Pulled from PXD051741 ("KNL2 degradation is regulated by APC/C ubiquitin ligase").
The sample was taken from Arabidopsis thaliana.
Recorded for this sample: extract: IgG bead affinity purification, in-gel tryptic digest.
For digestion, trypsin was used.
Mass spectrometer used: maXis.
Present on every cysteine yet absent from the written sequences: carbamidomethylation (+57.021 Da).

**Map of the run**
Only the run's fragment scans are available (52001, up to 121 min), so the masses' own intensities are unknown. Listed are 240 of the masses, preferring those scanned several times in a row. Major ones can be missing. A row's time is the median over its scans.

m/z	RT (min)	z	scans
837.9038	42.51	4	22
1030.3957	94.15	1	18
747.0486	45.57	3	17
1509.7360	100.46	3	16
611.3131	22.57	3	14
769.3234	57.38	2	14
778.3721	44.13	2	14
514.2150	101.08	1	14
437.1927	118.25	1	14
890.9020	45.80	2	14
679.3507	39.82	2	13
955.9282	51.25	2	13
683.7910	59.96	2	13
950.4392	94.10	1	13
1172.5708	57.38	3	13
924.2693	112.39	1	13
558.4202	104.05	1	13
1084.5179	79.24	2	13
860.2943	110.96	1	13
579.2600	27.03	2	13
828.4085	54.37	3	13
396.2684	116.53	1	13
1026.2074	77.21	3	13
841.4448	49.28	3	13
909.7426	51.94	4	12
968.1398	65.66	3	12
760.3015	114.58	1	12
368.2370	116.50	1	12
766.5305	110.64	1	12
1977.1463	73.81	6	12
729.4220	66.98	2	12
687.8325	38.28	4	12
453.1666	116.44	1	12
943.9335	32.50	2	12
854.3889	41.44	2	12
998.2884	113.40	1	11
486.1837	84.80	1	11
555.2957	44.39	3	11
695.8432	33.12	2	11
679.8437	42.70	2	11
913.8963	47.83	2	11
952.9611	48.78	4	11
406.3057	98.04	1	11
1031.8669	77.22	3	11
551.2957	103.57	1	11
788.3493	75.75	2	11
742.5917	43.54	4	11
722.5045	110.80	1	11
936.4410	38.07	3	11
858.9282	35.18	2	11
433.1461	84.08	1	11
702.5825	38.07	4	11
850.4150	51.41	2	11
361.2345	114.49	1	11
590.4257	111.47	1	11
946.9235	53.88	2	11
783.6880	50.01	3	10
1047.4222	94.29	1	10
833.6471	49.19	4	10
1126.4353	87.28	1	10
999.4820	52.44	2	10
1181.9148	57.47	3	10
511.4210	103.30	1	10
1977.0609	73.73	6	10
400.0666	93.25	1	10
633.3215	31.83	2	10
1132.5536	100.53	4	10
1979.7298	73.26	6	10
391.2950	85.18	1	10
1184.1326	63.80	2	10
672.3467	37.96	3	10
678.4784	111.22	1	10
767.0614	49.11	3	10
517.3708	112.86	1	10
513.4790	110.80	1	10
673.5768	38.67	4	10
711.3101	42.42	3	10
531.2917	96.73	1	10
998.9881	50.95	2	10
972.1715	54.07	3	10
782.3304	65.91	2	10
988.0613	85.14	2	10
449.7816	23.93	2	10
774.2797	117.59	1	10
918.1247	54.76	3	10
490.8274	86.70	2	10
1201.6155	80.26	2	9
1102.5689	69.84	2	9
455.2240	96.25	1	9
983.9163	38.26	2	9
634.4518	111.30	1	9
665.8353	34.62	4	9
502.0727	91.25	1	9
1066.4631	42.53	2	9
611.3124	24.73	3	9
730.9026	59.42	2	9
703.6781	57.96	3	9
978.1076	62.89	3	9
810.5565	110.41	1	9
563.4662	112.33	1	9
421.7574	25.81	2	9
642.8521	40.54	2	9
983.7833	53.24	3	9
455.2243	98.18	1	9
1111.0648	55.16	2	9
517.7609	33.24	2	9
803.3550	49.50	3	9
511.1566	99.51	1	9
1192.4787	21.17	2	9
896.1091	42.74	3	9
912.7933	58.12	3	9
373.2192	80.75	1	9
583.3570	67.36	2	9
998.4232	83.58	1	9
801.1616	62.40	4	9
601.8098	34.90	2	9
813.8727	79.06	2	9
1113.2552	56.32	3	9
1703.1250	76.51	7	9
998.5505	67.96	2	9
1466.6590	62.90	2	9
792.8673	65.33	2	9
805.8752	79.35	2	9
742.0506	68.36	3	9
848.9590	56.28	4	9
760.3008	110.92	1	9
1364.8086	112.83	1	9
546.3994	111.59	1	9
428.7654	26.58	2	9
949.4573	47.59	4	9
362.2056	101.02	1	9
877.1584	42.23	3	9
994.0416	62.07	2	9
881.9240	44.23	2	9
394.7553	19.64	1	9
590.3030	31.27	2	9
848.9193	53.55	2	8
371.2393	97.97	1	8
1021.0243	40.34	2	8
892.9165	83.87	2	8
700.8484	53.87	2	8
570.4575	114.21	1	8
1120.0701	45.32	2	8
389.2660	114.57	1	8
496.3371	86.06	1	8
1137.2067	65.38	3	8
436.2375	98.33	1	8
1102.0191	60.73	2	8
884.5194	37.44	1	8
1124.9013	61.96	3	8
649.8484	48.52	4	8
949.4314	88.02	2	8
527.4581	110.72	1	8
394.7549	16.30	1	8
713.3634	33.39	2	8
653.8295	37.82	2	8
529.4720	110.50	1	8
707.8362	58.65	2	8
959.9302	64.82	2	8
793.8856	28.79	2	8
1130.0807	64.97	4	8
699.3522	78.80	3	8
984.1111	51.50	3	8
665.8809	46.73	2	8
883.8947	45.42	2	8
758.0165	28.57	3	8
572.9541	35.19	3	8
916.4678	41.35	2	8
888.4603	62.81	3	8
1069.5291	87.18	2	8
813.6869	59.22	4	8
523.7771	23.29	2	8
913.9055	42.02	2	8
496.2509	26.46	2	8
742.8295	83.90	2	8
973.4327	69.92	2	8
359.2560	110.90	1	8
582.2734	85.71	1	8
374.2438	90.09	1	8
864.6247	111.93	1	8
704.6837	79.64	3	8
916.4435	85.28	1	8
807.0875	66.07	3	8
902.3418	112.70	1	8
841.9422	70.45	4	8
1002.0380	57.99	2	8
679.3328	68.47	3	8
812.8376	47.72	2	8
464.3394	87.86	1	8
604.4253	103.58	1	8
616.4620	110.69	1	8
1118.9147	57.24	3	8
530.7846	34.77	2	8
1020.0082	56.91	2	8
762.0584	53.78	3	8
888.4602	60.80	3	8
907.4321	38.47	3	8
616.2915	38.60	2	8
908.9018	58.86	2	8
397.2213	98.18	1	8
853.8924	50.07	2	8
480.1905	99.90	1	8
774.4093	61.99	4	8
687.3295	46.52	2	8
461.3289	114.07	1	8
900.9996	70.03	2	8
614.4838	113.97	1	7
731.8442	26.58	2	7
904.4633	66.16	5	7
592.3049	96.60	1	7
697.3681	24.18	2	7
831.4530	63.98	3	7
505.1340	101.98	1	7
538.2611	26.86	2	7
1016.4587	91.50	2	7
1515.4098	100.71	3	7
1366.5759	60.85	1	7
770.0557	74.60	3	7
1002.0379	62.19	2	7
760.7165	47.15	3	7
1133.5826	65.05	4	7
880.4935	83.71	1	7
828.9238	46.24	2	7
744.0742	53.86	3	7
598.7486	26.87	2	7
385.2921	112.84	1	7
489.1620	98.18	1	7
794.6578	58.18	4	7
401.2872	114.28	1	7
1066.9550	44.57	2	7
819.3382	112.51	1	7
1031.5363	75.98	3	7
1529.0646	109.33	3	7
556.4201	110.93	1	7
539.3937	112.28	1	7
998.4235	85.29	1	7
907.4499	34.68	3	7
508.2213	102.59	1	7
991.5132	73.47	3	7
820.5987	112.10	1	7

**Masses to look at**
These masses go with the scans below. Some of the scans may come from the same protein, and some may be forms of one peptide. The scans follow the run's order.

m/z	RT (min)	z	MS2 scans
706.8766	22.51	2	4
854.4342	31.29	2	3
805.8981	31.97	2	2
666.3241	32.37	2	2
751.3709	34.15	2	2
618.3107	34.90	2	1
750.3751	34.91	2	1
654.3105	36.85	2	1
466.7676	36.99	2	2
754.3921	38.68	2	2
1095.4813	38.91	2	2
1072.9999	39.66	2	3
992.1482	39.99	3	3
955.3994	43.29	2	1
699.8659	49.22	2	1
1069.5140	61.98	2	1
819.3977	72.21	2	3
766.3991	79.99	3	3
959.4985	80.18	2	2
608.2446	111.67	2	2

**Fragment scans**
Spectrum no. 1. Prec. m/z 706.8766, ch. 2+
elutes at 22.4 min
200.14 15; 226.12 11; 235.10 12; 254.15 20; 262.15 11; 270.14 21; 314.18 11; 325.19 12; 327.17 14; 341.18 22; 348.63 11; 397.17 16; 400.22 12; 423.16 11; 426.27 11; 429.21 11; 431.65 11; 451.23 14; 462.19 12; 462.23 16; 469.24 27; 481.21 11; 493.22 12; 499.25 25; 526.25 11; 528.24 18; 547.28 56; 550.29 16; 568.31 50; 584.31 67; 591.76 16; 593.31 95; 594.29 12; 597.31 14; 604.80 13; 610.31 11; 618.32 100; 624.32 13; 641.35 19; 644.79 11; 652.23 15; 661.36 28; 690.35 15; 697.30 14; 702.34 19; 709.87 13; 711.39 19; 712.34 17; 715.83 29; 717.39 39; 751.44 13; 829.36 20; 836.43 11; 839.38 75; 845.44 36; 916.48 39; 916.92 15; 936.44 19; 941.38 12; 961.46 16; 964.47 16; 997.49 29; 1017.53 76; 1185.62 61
Assigned peaks:
547.28	y5
618.32	y6 +A
717.39	y7 +V
845.44	y8 +Q
916.48	y9 +A
1017.53	y10 +T
1185.62	y12 +PA
593.31	y12^2
325.19	b3 +NLP
568.31	b6 +ATA
314.18	y3-18
584.31	y12-18^2
550.29	b6-18
200.14	a2
270.14	internal PAT
341.18	internal PATA
469.24	internal PATAQ
Assignment: NLPATAQVASQQGK
Match confidence: near certain

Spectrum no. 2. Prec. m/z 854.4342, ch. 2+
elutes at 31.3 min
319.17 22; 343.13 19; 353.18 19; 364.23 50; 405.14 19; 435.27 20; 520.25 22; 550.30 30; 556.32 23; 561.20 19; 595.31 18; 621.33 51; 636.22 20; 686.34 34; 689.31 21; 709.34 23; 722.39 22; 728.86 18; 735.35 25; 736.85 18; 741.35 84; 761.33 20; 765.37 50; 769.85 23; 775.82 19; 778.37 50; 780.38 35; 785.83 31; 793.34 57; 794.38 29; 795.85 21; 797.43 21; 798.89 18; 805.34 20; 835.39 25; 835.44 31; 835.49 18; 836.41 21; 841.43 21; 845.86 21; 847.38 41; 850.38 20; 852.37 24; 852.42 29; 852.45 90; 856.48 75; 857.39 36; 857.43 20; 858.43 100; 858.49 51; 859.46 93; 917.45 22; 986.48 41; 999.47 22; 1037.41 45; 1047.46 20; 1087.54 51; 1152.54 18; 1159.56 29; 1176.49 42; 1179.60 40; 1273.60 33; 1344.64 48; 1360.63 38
Assigned peaks:
556.32	y5
986.48	y9
1087.54	y10 +T
1273.60	y12 +DA
1344.64	y13 +A
741.35	y14^2 +H
364.23	b3 +ILH
435.27	b4 +A
550.30	b5 +D
621.33	b6 +A
722.39	b7 +T
1152.54	b11
Assignment: ILHADATLDSDGNPIR
Match confidence: very likely

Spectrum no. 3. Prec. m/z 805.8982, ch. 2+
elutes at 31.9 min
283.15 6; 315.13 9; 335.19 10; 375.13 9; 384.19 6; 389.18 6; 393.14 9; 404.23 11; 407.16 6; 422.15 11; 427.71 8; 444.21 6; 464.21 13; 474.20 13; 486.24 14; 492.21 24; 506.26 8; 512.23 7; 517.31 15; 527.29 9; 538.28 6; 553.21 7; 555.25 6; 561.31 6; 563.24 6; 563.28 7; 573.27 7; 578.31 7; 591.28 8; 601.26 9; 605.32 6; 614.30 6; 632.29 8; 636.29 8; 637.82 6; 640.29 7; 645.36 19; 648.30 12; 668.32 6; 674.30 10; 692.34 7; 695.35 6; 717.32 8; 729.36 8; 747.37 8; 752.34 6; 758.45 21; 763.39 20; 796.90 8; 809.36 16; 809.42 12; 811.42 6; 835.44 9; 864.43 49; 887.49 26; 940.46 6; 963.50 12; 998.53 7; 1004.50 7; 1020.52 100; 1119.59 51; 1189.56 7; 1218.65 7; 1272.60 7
Assigned peaks:
335.19	y3 +STK
692.34	y6 +DEI
763.39	y7 +A
864.43	y8 +T
963.50	y9 +V
1020.52	y10 +G
1119.59	y11 +V
1218.65	y12 +V
393.14	b4
492.21	b5 +V
591.28	b6 +V
648.30	b7 +G
747.37	b8 +V
375.13	b4-18
474.20	b5-18
573.27	b6-18
729.36	b8-18
464.21	a5
563.28	a6
796.90	precursor-18^2
Assignment: TGSM[+15.9949]VVGVTADEISTK
Match confidence: near certain

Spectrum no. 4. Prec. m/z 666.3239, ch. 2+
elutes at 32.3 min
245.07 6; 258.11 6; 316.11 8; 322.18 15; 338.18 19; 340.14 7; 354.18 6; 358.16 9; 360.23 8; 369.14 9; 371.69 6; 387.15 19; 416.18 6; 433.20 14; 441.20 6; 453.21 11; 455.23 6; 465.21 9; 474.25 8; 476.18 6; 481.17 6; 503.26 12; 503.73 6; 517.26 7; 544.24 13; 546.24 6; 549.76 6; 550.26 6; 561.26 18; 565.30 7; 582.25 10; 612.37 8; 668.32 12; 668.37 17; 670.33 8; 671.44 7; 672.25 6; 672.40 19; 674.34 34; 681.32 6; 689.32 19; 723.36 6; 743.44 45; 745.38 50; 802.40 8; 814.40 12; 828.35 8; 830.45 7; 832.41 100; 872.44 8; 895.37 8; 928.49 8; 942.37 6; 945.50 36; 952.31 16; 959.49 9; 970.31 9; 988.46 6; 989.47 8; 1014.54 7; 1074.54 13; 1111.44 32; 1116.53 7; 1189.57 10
Assigned peaks:
433.20	y3 +EER
561.26	y4 +Q
674.34	y5 +L
745.38	y6 +A
832.41	y7 +S
945.50	y8 +L
1074.54	y9 +E
1189.57	y10 +D
258.11	b3 +AAD
387.15	b4 +E
416.18	y3-17
544.24	y4-17
814.40	y7-18
369.14	b4-18
245.07	internal DE
316.11	internal ADE
Assignment: AADELSALQEER
Match confidence: near certain
Apparently also in the isolation window: NVQDAIADAEQR/2 at m/z 665.32, with y4 503.26, y6 689.32, y7 802.40, y9 988.46, y10 1116.53

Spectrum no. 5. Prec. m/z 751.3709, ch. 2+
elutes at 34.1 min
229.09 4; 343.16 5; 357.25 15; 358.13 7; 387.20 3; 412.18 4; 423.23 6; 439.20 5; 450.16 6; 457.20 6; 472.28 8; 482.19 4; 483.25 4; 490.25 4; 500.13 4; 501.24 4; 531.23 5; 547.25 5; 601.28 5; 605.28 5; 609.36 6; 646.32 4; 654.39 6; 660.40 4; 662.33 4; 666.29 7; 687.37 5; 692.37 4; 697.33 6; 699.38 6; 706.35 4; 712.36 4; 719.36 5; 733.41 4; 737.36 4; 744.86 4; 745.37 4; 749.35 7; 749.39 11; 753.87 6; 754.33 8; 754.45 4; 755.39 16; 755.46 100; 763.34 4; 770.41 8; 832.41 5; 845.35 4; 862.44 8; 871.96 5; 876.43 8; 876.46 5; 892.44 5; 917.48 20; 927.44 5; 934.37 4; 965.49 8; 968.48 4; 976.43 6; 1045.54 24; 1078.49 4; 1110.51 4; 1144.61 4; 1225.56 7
Assigned peaks:
699.38	y6
770.41	y7 +A
917.48	y8 +F
1045.54	y9 +Q
1144.61	y10 +V
229.09	b2 +NN
358.13	b3 +E
457.20	b4 +V
Assignment: NNEVQFAGEIQPR
Match confidence: near certain

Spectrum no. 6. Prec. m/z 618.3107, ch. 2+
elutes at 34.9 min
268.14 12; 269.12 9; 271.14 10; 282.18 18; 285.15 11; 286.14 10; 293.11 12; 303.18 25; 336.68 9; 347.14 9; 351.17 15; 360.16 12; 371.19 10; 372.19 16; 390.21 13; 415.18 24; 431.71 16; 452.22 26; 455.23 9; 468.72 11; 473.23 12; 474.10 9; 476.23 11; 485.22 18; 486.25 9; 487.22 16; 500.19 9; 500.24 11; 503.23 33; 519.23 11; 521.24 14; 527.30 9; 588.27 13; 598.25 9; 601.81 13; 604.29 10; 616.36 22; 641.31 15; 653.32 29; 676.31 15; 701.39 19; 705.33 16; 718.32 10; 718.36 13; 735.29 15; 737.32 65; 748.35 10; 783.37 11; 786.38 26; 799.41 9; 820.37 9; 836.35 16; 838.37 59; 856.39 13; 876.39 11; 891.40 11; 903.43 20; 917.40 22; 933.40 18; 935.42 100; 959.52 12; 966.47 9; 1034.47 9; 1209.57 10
Assigned peaks: nothing assigned
Assignment: none found

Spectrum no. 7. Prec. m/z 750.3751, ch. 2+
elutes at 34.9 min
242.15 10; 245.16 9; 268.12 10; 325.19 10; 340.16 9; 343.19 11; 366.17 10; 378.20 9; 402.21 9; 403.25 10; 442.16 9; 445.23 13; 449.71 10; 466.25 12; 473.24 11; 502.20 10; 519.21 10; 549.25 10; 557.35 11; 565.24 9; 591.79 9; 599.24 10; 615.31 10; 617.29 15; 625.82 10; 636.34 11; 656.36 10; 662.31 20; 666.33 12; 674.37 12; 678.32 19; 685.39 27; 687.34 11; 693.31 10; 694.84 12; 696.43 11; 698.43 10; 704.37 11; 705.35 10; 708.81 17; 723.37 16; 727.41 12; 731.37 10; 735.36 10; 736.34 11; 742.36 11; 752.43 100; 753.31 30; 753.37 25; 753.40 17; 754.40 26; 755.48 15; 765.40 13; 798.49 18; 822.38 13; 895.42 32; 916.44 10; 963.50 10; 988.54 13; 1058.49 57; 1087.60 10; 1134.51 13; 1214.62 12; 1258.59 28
Assigned peaks:
466.25	y3 +QYR
636.34	y5 +GL
723.37	y6 +S
895.42	y8 +GD
1058.49	y9 +Y
1258.59	y11 +TV
242.15	b2 +IQ
343.19	b3 +T
325.19	b3-18
Assignment: IQTVYGDSGLQYR
Match confidence: near certain

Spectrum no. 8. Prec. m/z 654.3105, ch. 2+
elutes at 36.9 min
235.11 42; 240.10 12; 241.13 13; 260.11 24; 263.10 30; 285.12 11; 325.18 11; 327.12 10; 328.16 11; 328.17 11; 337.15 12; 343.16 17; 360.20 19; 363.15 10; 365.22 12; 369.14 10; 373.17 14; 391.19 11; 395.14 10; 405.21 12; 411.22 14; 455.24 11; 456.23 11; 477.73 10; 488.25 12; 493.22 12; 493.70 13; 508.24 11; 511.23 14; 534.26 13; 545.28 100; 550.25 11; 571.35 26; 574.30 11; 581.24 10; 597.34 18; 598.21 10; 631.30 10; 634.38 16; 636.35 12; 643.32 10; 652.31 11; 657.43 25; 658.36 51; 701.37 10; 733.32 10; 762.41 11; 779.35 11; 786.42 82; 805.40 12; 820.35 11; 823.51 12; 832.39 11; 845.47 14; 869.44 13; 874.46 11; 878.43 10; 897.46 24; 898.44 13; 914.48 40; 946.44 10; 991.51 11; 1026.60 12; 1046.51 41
Assigned peaks:
360.20	y3 +GQR
488.25	y4 +Q
545.28	y5 +G
658.36	y6 +I
786.42	y7 +Q
914.48	y8 +Q
263.10	b2 +DF
820.35	b7
897.46	y8-17
235.11	a2
Assignment: DFMQQIGQGQR
Match confidence: near certain

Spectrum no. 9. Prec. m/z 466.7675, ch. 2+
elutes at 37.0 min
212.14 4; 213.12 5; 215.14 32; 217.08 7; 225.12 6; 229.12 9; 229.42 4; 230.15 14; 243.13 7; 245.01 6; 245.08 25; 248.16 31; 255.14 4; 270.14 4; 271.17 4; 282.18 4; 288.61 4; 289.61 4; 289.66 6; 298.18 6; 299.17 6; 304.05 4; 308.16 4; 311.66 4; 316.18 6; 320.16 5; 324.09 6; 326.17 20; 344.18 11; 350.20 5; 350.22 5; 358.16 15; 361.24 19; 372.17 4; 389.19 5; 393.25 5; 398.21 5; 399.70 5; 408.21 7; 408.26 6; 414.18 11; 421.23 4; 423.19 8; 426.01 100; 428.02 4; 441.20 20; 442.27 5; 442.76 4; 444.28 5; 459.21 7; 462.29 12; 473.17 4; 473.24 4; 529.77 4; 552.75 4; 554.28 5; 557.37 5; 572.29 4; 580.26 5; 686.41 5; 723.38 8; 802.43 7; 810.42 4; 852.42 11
Assigned peaks:
248.16	y2 +TK
361.24	y3 +L
358.16	b3 +EEV
459.21	b4 +T
572.29	b5 +L
230.15	y2-18
557.37	y5-18
393.25	y7-18^2
441.20	b4-18
554.28	b5-18
Assignment: EEVTLLTK
Match confidence: very likely

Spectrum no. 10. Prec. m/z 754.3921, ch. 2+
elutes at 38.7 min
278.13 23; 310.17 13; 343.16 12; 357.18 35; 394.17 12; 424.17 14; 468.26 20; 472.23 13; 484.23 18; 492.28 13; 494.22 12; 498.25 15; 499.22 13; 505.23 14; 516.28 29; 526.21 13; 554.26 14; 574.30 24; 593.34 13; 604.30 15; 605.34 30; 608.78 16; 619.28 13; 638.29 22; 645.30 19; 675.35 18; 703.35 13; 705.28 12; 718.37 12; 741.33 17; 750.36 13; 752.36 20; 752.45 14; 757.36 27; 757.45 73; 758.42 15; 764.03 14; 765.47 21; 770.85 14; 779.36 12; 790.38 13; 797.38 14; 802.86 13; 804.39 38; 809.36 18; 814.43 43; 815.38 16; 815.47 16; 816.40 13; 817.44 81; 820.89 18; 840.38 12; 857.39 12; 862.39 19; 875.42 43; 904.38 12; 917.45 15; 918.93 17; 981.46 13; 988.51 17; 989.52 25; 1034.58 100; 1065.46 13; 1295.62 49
Assigned peaks:
574.30	y5
675.35	y6 +T
804.39	y7 +E
875.42	y8 +A
988.51	y9 +L
1295.62	y12 +GSY
Assignment: VIGSYLAETPVACK
Match confidence: very likely

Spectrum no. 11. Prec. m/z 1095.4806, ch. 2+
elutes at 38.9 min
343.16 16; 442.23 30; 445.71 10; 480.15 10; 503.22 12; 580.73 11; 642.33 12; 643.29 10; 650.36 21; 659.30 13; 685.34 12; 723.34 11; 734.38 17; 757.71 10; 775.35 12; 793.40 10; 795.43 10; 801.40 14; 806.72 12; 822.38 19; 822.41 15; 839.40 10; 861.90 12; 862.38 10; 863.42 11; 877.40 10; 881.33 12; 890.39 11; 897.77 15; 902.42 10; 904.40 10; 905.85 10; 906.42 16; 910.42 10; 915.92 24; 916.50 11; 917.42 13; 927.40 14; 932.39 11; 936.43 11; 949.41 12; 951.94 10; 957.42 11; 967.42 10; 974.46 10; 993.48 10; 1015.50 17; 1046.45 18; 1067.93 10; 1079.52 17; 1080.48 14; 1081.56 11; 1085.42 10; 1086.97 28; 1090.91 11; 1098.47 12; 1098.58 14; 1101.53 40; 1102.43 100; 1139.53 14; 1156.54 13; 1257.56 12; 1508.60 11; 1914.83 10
Assigned peaks:
734.38	y7
936.43	y9 +DS
1257.56	y12 +FSS
1914.83	y18
1080.48	b9
949.41	y18-17^2
1086.97	precursor-17^2
Assignment: FQALDNEDFSSDSSSGSIQR
Match confidence: very likely

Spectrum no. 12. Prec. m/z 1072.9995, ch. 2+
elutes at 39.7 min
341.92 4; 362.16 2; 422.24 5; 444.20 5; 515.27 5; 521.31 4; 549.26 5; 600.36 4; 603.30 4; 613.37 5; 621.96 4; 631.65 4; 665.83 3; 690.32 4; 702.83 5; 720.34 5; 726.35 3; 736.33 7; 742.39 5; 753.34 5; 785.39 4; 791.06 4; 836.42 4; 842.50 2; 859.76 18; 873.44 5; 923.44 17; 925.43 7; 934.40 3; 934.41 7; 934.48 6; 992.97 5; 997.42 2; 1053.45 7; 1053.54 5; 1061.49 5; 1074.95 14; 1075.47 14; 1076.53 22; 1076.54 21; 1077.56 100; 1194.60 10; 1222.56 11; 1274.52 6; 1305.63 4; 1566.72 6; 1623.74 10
Assigned peaks:
422.24	y3 +FQK
521.31	y4 +V
836.42	y7 +DEA
923.44	y8 +S
1194.60	y11 +GTL
1566.72	y14 +ENE
1623.74	y15 +G
1222.56	b12
1305.63	y12-18
690.32	b7-18
Assignment: YISSAGENEGTLSDEAVFQK
Match confidence: very likely

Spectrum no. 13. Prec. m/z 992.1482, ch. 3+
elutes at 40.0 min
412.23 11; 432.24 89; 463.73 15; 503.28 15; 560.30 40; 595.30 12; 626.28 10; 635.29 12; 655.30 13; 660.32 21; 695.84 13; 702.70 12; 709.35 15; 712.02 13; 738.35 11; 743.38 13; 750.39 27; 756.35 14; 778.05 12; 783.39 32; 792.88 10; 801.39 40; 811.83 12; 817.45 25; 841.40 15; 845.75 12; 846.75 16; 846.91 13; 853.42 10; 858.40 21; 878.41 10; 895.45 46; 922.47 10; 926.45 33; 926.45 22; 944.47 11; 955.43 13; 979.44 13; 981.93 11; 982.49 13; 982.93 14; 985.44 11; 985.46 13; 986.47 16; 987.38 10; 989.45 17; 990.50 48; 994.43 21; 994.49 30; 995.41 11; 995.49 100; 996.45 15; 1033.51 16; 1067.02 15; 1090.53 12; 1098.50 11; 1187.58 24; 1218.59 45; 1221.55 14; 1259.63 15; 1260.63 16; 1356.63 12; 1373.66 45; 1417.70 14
Assigned peaks:
432.24	y4
503.28	y5 +A
560.30	y6 +G
817.45	y9 +GSL
1033.51	y11 +SE
1218.59	y13 +GQ
1417.70	y15 +QA
709.35	y15^2
801.39	y17^2 +PS
858.40	y18^2 +N
655.30	b6
756.35	b7 +T
926.45	b9 +LG
1259.63	b12 +YVA
1373.66	b13 +N
792.88	y17-17^2
1187.58	y25-17^2
738.35	b7-18
1356.63	b13-17
986.47	precursor-17^3
1260.63	b12+i
Assignment: TPEQQATLGYVANPSQAGQSEGSLGAPSTK
Match confidence: very likely

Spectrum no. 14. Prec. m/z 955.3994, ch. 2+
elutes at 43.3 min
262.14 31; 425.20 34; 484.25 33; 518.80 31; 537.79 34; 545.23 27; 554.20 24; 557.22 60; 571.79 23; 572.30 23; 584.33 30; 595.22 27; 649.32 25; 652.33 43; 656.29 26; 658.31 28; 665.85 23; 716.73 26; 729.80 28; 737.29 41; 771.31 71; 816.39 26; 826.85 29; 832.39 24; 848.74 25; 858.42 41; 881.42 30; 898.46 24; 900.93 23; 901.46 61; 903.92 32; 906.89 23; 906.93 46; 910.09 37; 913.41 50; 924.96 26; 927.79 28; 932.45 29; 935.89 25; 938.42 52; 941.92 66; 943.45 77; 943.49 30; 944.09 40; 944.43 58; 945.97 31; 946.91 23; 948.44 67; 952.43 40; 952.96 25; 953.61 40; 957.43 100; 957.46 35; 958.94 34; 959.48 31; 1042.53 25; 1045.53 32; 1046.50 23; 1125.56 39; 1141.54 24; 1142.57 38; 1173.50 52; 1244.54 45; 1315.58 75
Assigned peaks:
262.14	y2 +DK
425.20	y3 +Y
652.33	y5 +NL
943.45	y7 +QY
1173.50	y9 +DD
1244.54	y10 +A
1315.58	y11 +A
595.22	b6
737.29	b8 +AA
Assignment: GMDSGFAADDQYNLYDK
Match confidence: very likely

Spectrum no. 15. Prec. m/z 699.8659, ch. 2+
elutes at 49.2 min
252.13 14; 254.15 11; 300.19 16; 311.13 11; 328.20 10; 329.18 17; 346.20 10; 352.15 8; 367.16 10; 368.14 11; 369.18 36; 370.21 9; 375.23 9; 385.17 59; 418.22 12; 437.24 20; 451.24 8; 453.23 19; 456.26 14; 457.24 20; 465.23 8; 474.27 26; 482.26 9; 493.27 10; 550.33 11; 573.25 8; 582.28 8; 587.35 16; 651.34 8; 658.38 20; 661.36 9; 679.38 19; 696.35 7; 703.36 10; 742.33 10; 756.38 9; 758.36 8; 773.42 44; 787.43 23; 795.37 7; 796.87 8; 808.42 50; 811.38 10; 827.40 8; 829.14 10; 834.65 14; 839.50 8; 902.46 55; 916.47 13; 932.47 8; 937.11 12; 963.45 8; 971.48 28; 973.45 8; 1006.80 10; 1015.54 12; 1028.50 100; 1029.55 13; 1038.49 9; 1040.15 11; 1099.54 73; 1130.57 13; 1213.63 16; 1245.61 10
Assigned peaks:
550.33	y4
679.38	y5 +E
808.42	y6 +E
971.48	y7 +Y
1028.50	y8 +G
1099.54	y9 +A
300.19	b3 +VSL
661.36	y5-18
329.18	internal SLAG
Assignment: VSLAGYEEYIVR
Match confidence: near certain

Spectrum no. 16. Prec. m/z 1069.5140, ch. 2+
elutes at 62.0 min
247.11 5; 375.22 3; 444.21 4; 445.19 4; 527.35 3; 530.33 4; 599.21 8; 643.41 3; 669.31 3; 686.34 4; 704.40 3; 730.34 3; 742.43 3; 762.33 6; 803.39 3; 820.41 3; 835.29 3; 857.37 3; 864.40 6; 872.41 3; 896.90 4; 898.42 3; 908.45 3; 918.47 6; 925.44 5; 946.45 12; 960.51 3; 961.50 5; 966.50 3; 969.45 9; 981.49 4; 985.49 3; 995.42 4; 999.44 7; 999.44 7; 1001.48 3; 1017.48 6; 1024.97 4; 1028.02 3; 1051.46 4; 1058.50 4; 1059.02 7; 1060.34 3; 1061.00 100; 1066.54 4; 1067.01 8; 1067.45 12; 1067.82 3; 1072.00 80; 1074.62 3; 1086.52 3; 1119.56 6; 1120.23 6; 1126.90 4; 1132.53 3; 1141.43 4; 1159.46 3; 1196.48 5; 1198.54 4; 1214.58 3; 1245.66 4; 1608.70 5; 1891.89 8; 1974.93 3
Assigned peaks:
530.33	y4
643.41	y5 +L
1245.66	y11
969.45	y18^2
762.33	b8
1196.48	b12
1608.70	b16
1017.48	y19-17^2
444.21	b5-18
1061.00	precursor-17^2
Assignment: SLSSSGQDMSDTADLLEIIR
Match confidence: very likely

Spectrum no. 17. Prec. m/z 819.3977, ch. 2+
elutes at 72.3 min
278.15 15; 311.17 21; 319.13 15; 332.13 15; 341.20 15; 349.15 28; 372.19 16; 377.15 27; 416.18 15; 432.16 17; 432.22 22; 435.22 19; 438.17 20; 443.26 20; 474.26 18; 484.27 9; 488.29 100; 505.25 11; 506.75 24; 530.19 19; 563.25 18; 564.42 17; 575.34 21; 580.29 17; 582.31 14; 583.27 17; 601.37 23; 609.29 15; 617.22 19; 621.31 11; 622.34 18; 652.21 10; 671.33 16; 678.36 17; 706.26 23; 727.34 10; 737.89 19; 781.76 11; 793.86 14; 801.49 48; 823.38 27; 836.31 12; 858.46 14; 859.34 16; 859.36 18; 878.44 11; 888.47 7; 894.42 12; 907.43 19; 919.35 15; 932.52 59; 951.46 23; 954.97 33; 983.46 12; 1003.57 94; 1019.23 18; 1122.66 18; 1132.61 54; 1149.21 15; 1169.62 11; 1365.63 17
Assigned peaks:
278.15	y2 +MK
488.29	y4 +PI
601.37	y5 +L
801.49	y7 +SL
932.52	y8 +M
1003.57	y9 +A
1132.61	y10 +E
377.15	b4
706.26	b7 +EEA
617.22	b6-18
349.15	a4
332.13	internal EAM
Assignment: DGGFEEAMSLLPIMK
Match confidence: near certain

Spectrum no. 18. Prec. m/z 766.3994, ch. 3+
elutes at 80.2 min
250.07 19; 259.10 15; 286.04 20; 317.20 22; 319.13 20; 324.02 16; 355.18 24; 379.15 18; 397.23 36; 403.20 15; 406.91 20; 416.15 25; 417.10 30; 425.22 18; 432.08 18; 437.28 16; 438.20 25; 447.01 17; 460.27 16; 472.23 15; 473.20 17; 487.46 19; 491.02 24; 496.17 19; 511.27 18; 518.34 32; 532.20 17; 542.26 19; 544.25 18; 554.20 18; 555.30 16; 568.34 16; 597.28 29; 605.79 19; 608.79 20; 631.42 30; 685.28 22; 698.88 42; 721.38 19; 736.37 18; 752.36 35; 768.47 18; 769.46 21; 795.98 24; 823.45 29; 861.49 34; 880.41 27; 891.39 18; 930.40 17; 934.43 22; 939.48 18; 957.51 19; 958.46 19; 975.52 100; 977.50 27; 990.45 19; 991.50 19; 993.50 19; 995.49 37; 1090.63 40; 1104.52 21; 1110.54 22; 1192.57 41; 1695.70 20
Assigned peaks: nothing assigned
Assignment: none found

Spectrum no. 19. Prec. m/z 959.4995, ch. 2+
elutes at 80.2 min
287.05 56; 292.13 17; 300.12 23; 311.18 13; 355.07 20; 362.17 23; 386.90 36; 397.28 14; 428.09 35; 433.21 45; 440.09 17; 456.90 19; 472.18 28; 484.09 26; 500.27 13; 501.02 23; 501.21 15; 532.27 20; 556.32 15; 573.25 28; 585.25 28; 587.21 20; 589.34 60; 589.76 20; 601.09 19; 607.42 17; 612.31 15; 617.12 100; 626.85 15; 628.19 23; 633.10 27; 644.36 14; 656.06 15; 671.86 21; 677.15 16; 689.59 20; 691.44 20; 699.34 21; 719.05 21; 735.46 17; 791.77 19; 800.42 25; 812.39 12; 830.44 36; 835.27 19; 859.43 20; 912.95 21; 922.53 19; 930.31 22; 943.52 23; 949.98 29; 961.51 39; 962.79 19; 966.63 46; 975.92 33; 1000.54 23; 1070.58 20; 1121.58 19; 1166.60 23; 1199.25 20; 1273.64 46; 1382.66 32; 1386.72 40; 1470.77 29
Assigned peaks:
644.36	y6
830.44	y7 +W
943.52	y8 +L
1000.54	y9 +G
1273.64	y12 +ASD
1386.72	y13 +L
362.17	b3 +DVF
433.21	b4 +A
532.27	b5 +V
Assignment: DVFAVLASDGLWDVVSPK
Match confidence: very likely

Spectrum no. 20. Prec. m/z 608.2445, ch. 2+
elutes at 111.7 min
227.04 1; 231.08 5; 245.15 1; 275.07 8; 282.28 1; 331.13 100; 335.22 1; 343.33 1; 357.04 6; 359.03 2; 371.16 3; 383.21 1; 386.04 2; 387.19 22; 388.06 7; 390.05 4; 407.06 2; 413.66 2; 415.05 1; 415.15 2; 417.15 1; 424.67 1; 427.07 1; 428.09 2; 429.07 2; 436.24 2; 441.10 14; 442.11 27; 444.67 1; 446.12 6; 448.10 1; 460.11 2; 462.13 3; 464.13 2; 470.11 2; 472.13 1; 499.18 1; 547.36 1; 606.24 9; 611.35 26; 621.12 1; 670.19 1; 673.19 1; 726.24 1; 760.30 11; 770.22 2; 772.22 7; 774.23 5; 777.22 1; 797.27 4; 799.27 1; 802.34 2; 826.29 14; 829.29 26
Assigned peaks:
829.29	y6
415.15	y6^2
387.19	b3 +EKE
Assignment: EKEM[+15.9949]CESMR
Match confidence: long shot
Lower-ranked matches: EKEMCESM[+15.9949]R (long shot)
Localization is not certain.

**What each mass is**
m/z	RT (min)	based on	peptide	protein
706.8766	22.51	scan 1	NLPATAQVASQQGK	NDB4
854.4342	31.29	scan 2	ILHADATLDSDGNPIR	NDB4
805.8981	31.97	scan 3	TGSM[+15.9949]VVGVTADEISTK	NDB4
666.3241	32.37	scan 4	AADELSALQEER	hypothetical protein (A0A7G2FCY5)
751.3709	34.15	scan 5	NNEVQFAGEIQPR	hypothetical protein (A0A7G2FCY5)
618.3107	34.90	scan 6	not assigned	-
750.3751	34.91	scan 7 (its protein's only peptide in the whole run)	IQTVYGDSGLQYR	F1N19.17 (Q9SGV5) (rests on one peptide)
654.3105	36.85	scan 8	DFMQQIGQGQR	NDB4
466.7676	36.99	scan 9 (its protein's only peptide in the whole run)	EEVTLLTK	Uncharacterized protein (A0A5S9XL81) (rests on one peptide)
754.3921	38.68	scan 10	VIGSYLAETPVACK	Neurochondrin family protein (A0A654FUU3)
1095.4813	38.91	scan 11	FQALDNEDFSSDSSSGSIQR	UBP24
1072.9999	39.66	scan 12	YISSAGENEGTLSDEAVFQK	Neurochondrin family protein (A0A654FUU3)
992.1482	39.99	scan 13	TPEQQATLGYVANPSQAGQSEGSLGAPSTK	hypothetical protein (A0A7G2FCY5)
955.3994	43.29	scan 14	GMDSGFAADDQYNLYDK	SKIP
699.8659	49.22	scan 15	VSLAGYEEYIVR	At3g58610
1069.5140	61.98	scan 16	SLSSSGQDMSDTADLLEIIR	Neurochondrin family protein (A0A654FUU3)
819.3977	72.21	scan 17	DGGFEEAMSLLPIMK	Pentatricopeptide repeat-containing protein At3g02490, mitochondrial (A0A5S9Y4W8)
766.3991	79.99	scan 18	not assigned	-
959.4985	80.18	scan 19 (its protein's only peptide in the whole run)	DVFAVLASDGLWDVVSPK	KAPP (rests on one peptide)
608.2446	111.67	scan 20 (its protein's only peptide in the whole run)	EKEM[+15.9949]CESMR (only a guess)	TNO1, if the peptide is right (rests on one peptide)

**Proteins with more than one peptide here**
- Scans 1, 2, 3 and 8: 4 peptides of External alternative NAD(P)H-ubiquinone oxidoreductase B4, mitochondrial (NDB4, Q9SKT7). These scans cover residues 47-62, 300-315, 344-354 and 467-480 of its 582 residues.
- Scans 4, 5 and 13: 3 peptides of hypothetical protein (AT9943_LOCUS19789, A0A7G2FCY5). These scans cover residues 71-83, 139-150 and 211-240 of its 498 residues.
- Scans 10, 12 and 16: 3 peptides of Neurochondrin family protein (At4g32050, A0A654FUU3). These scans cover residues 355-374, 410-423 and 579-598 of its 618 residues.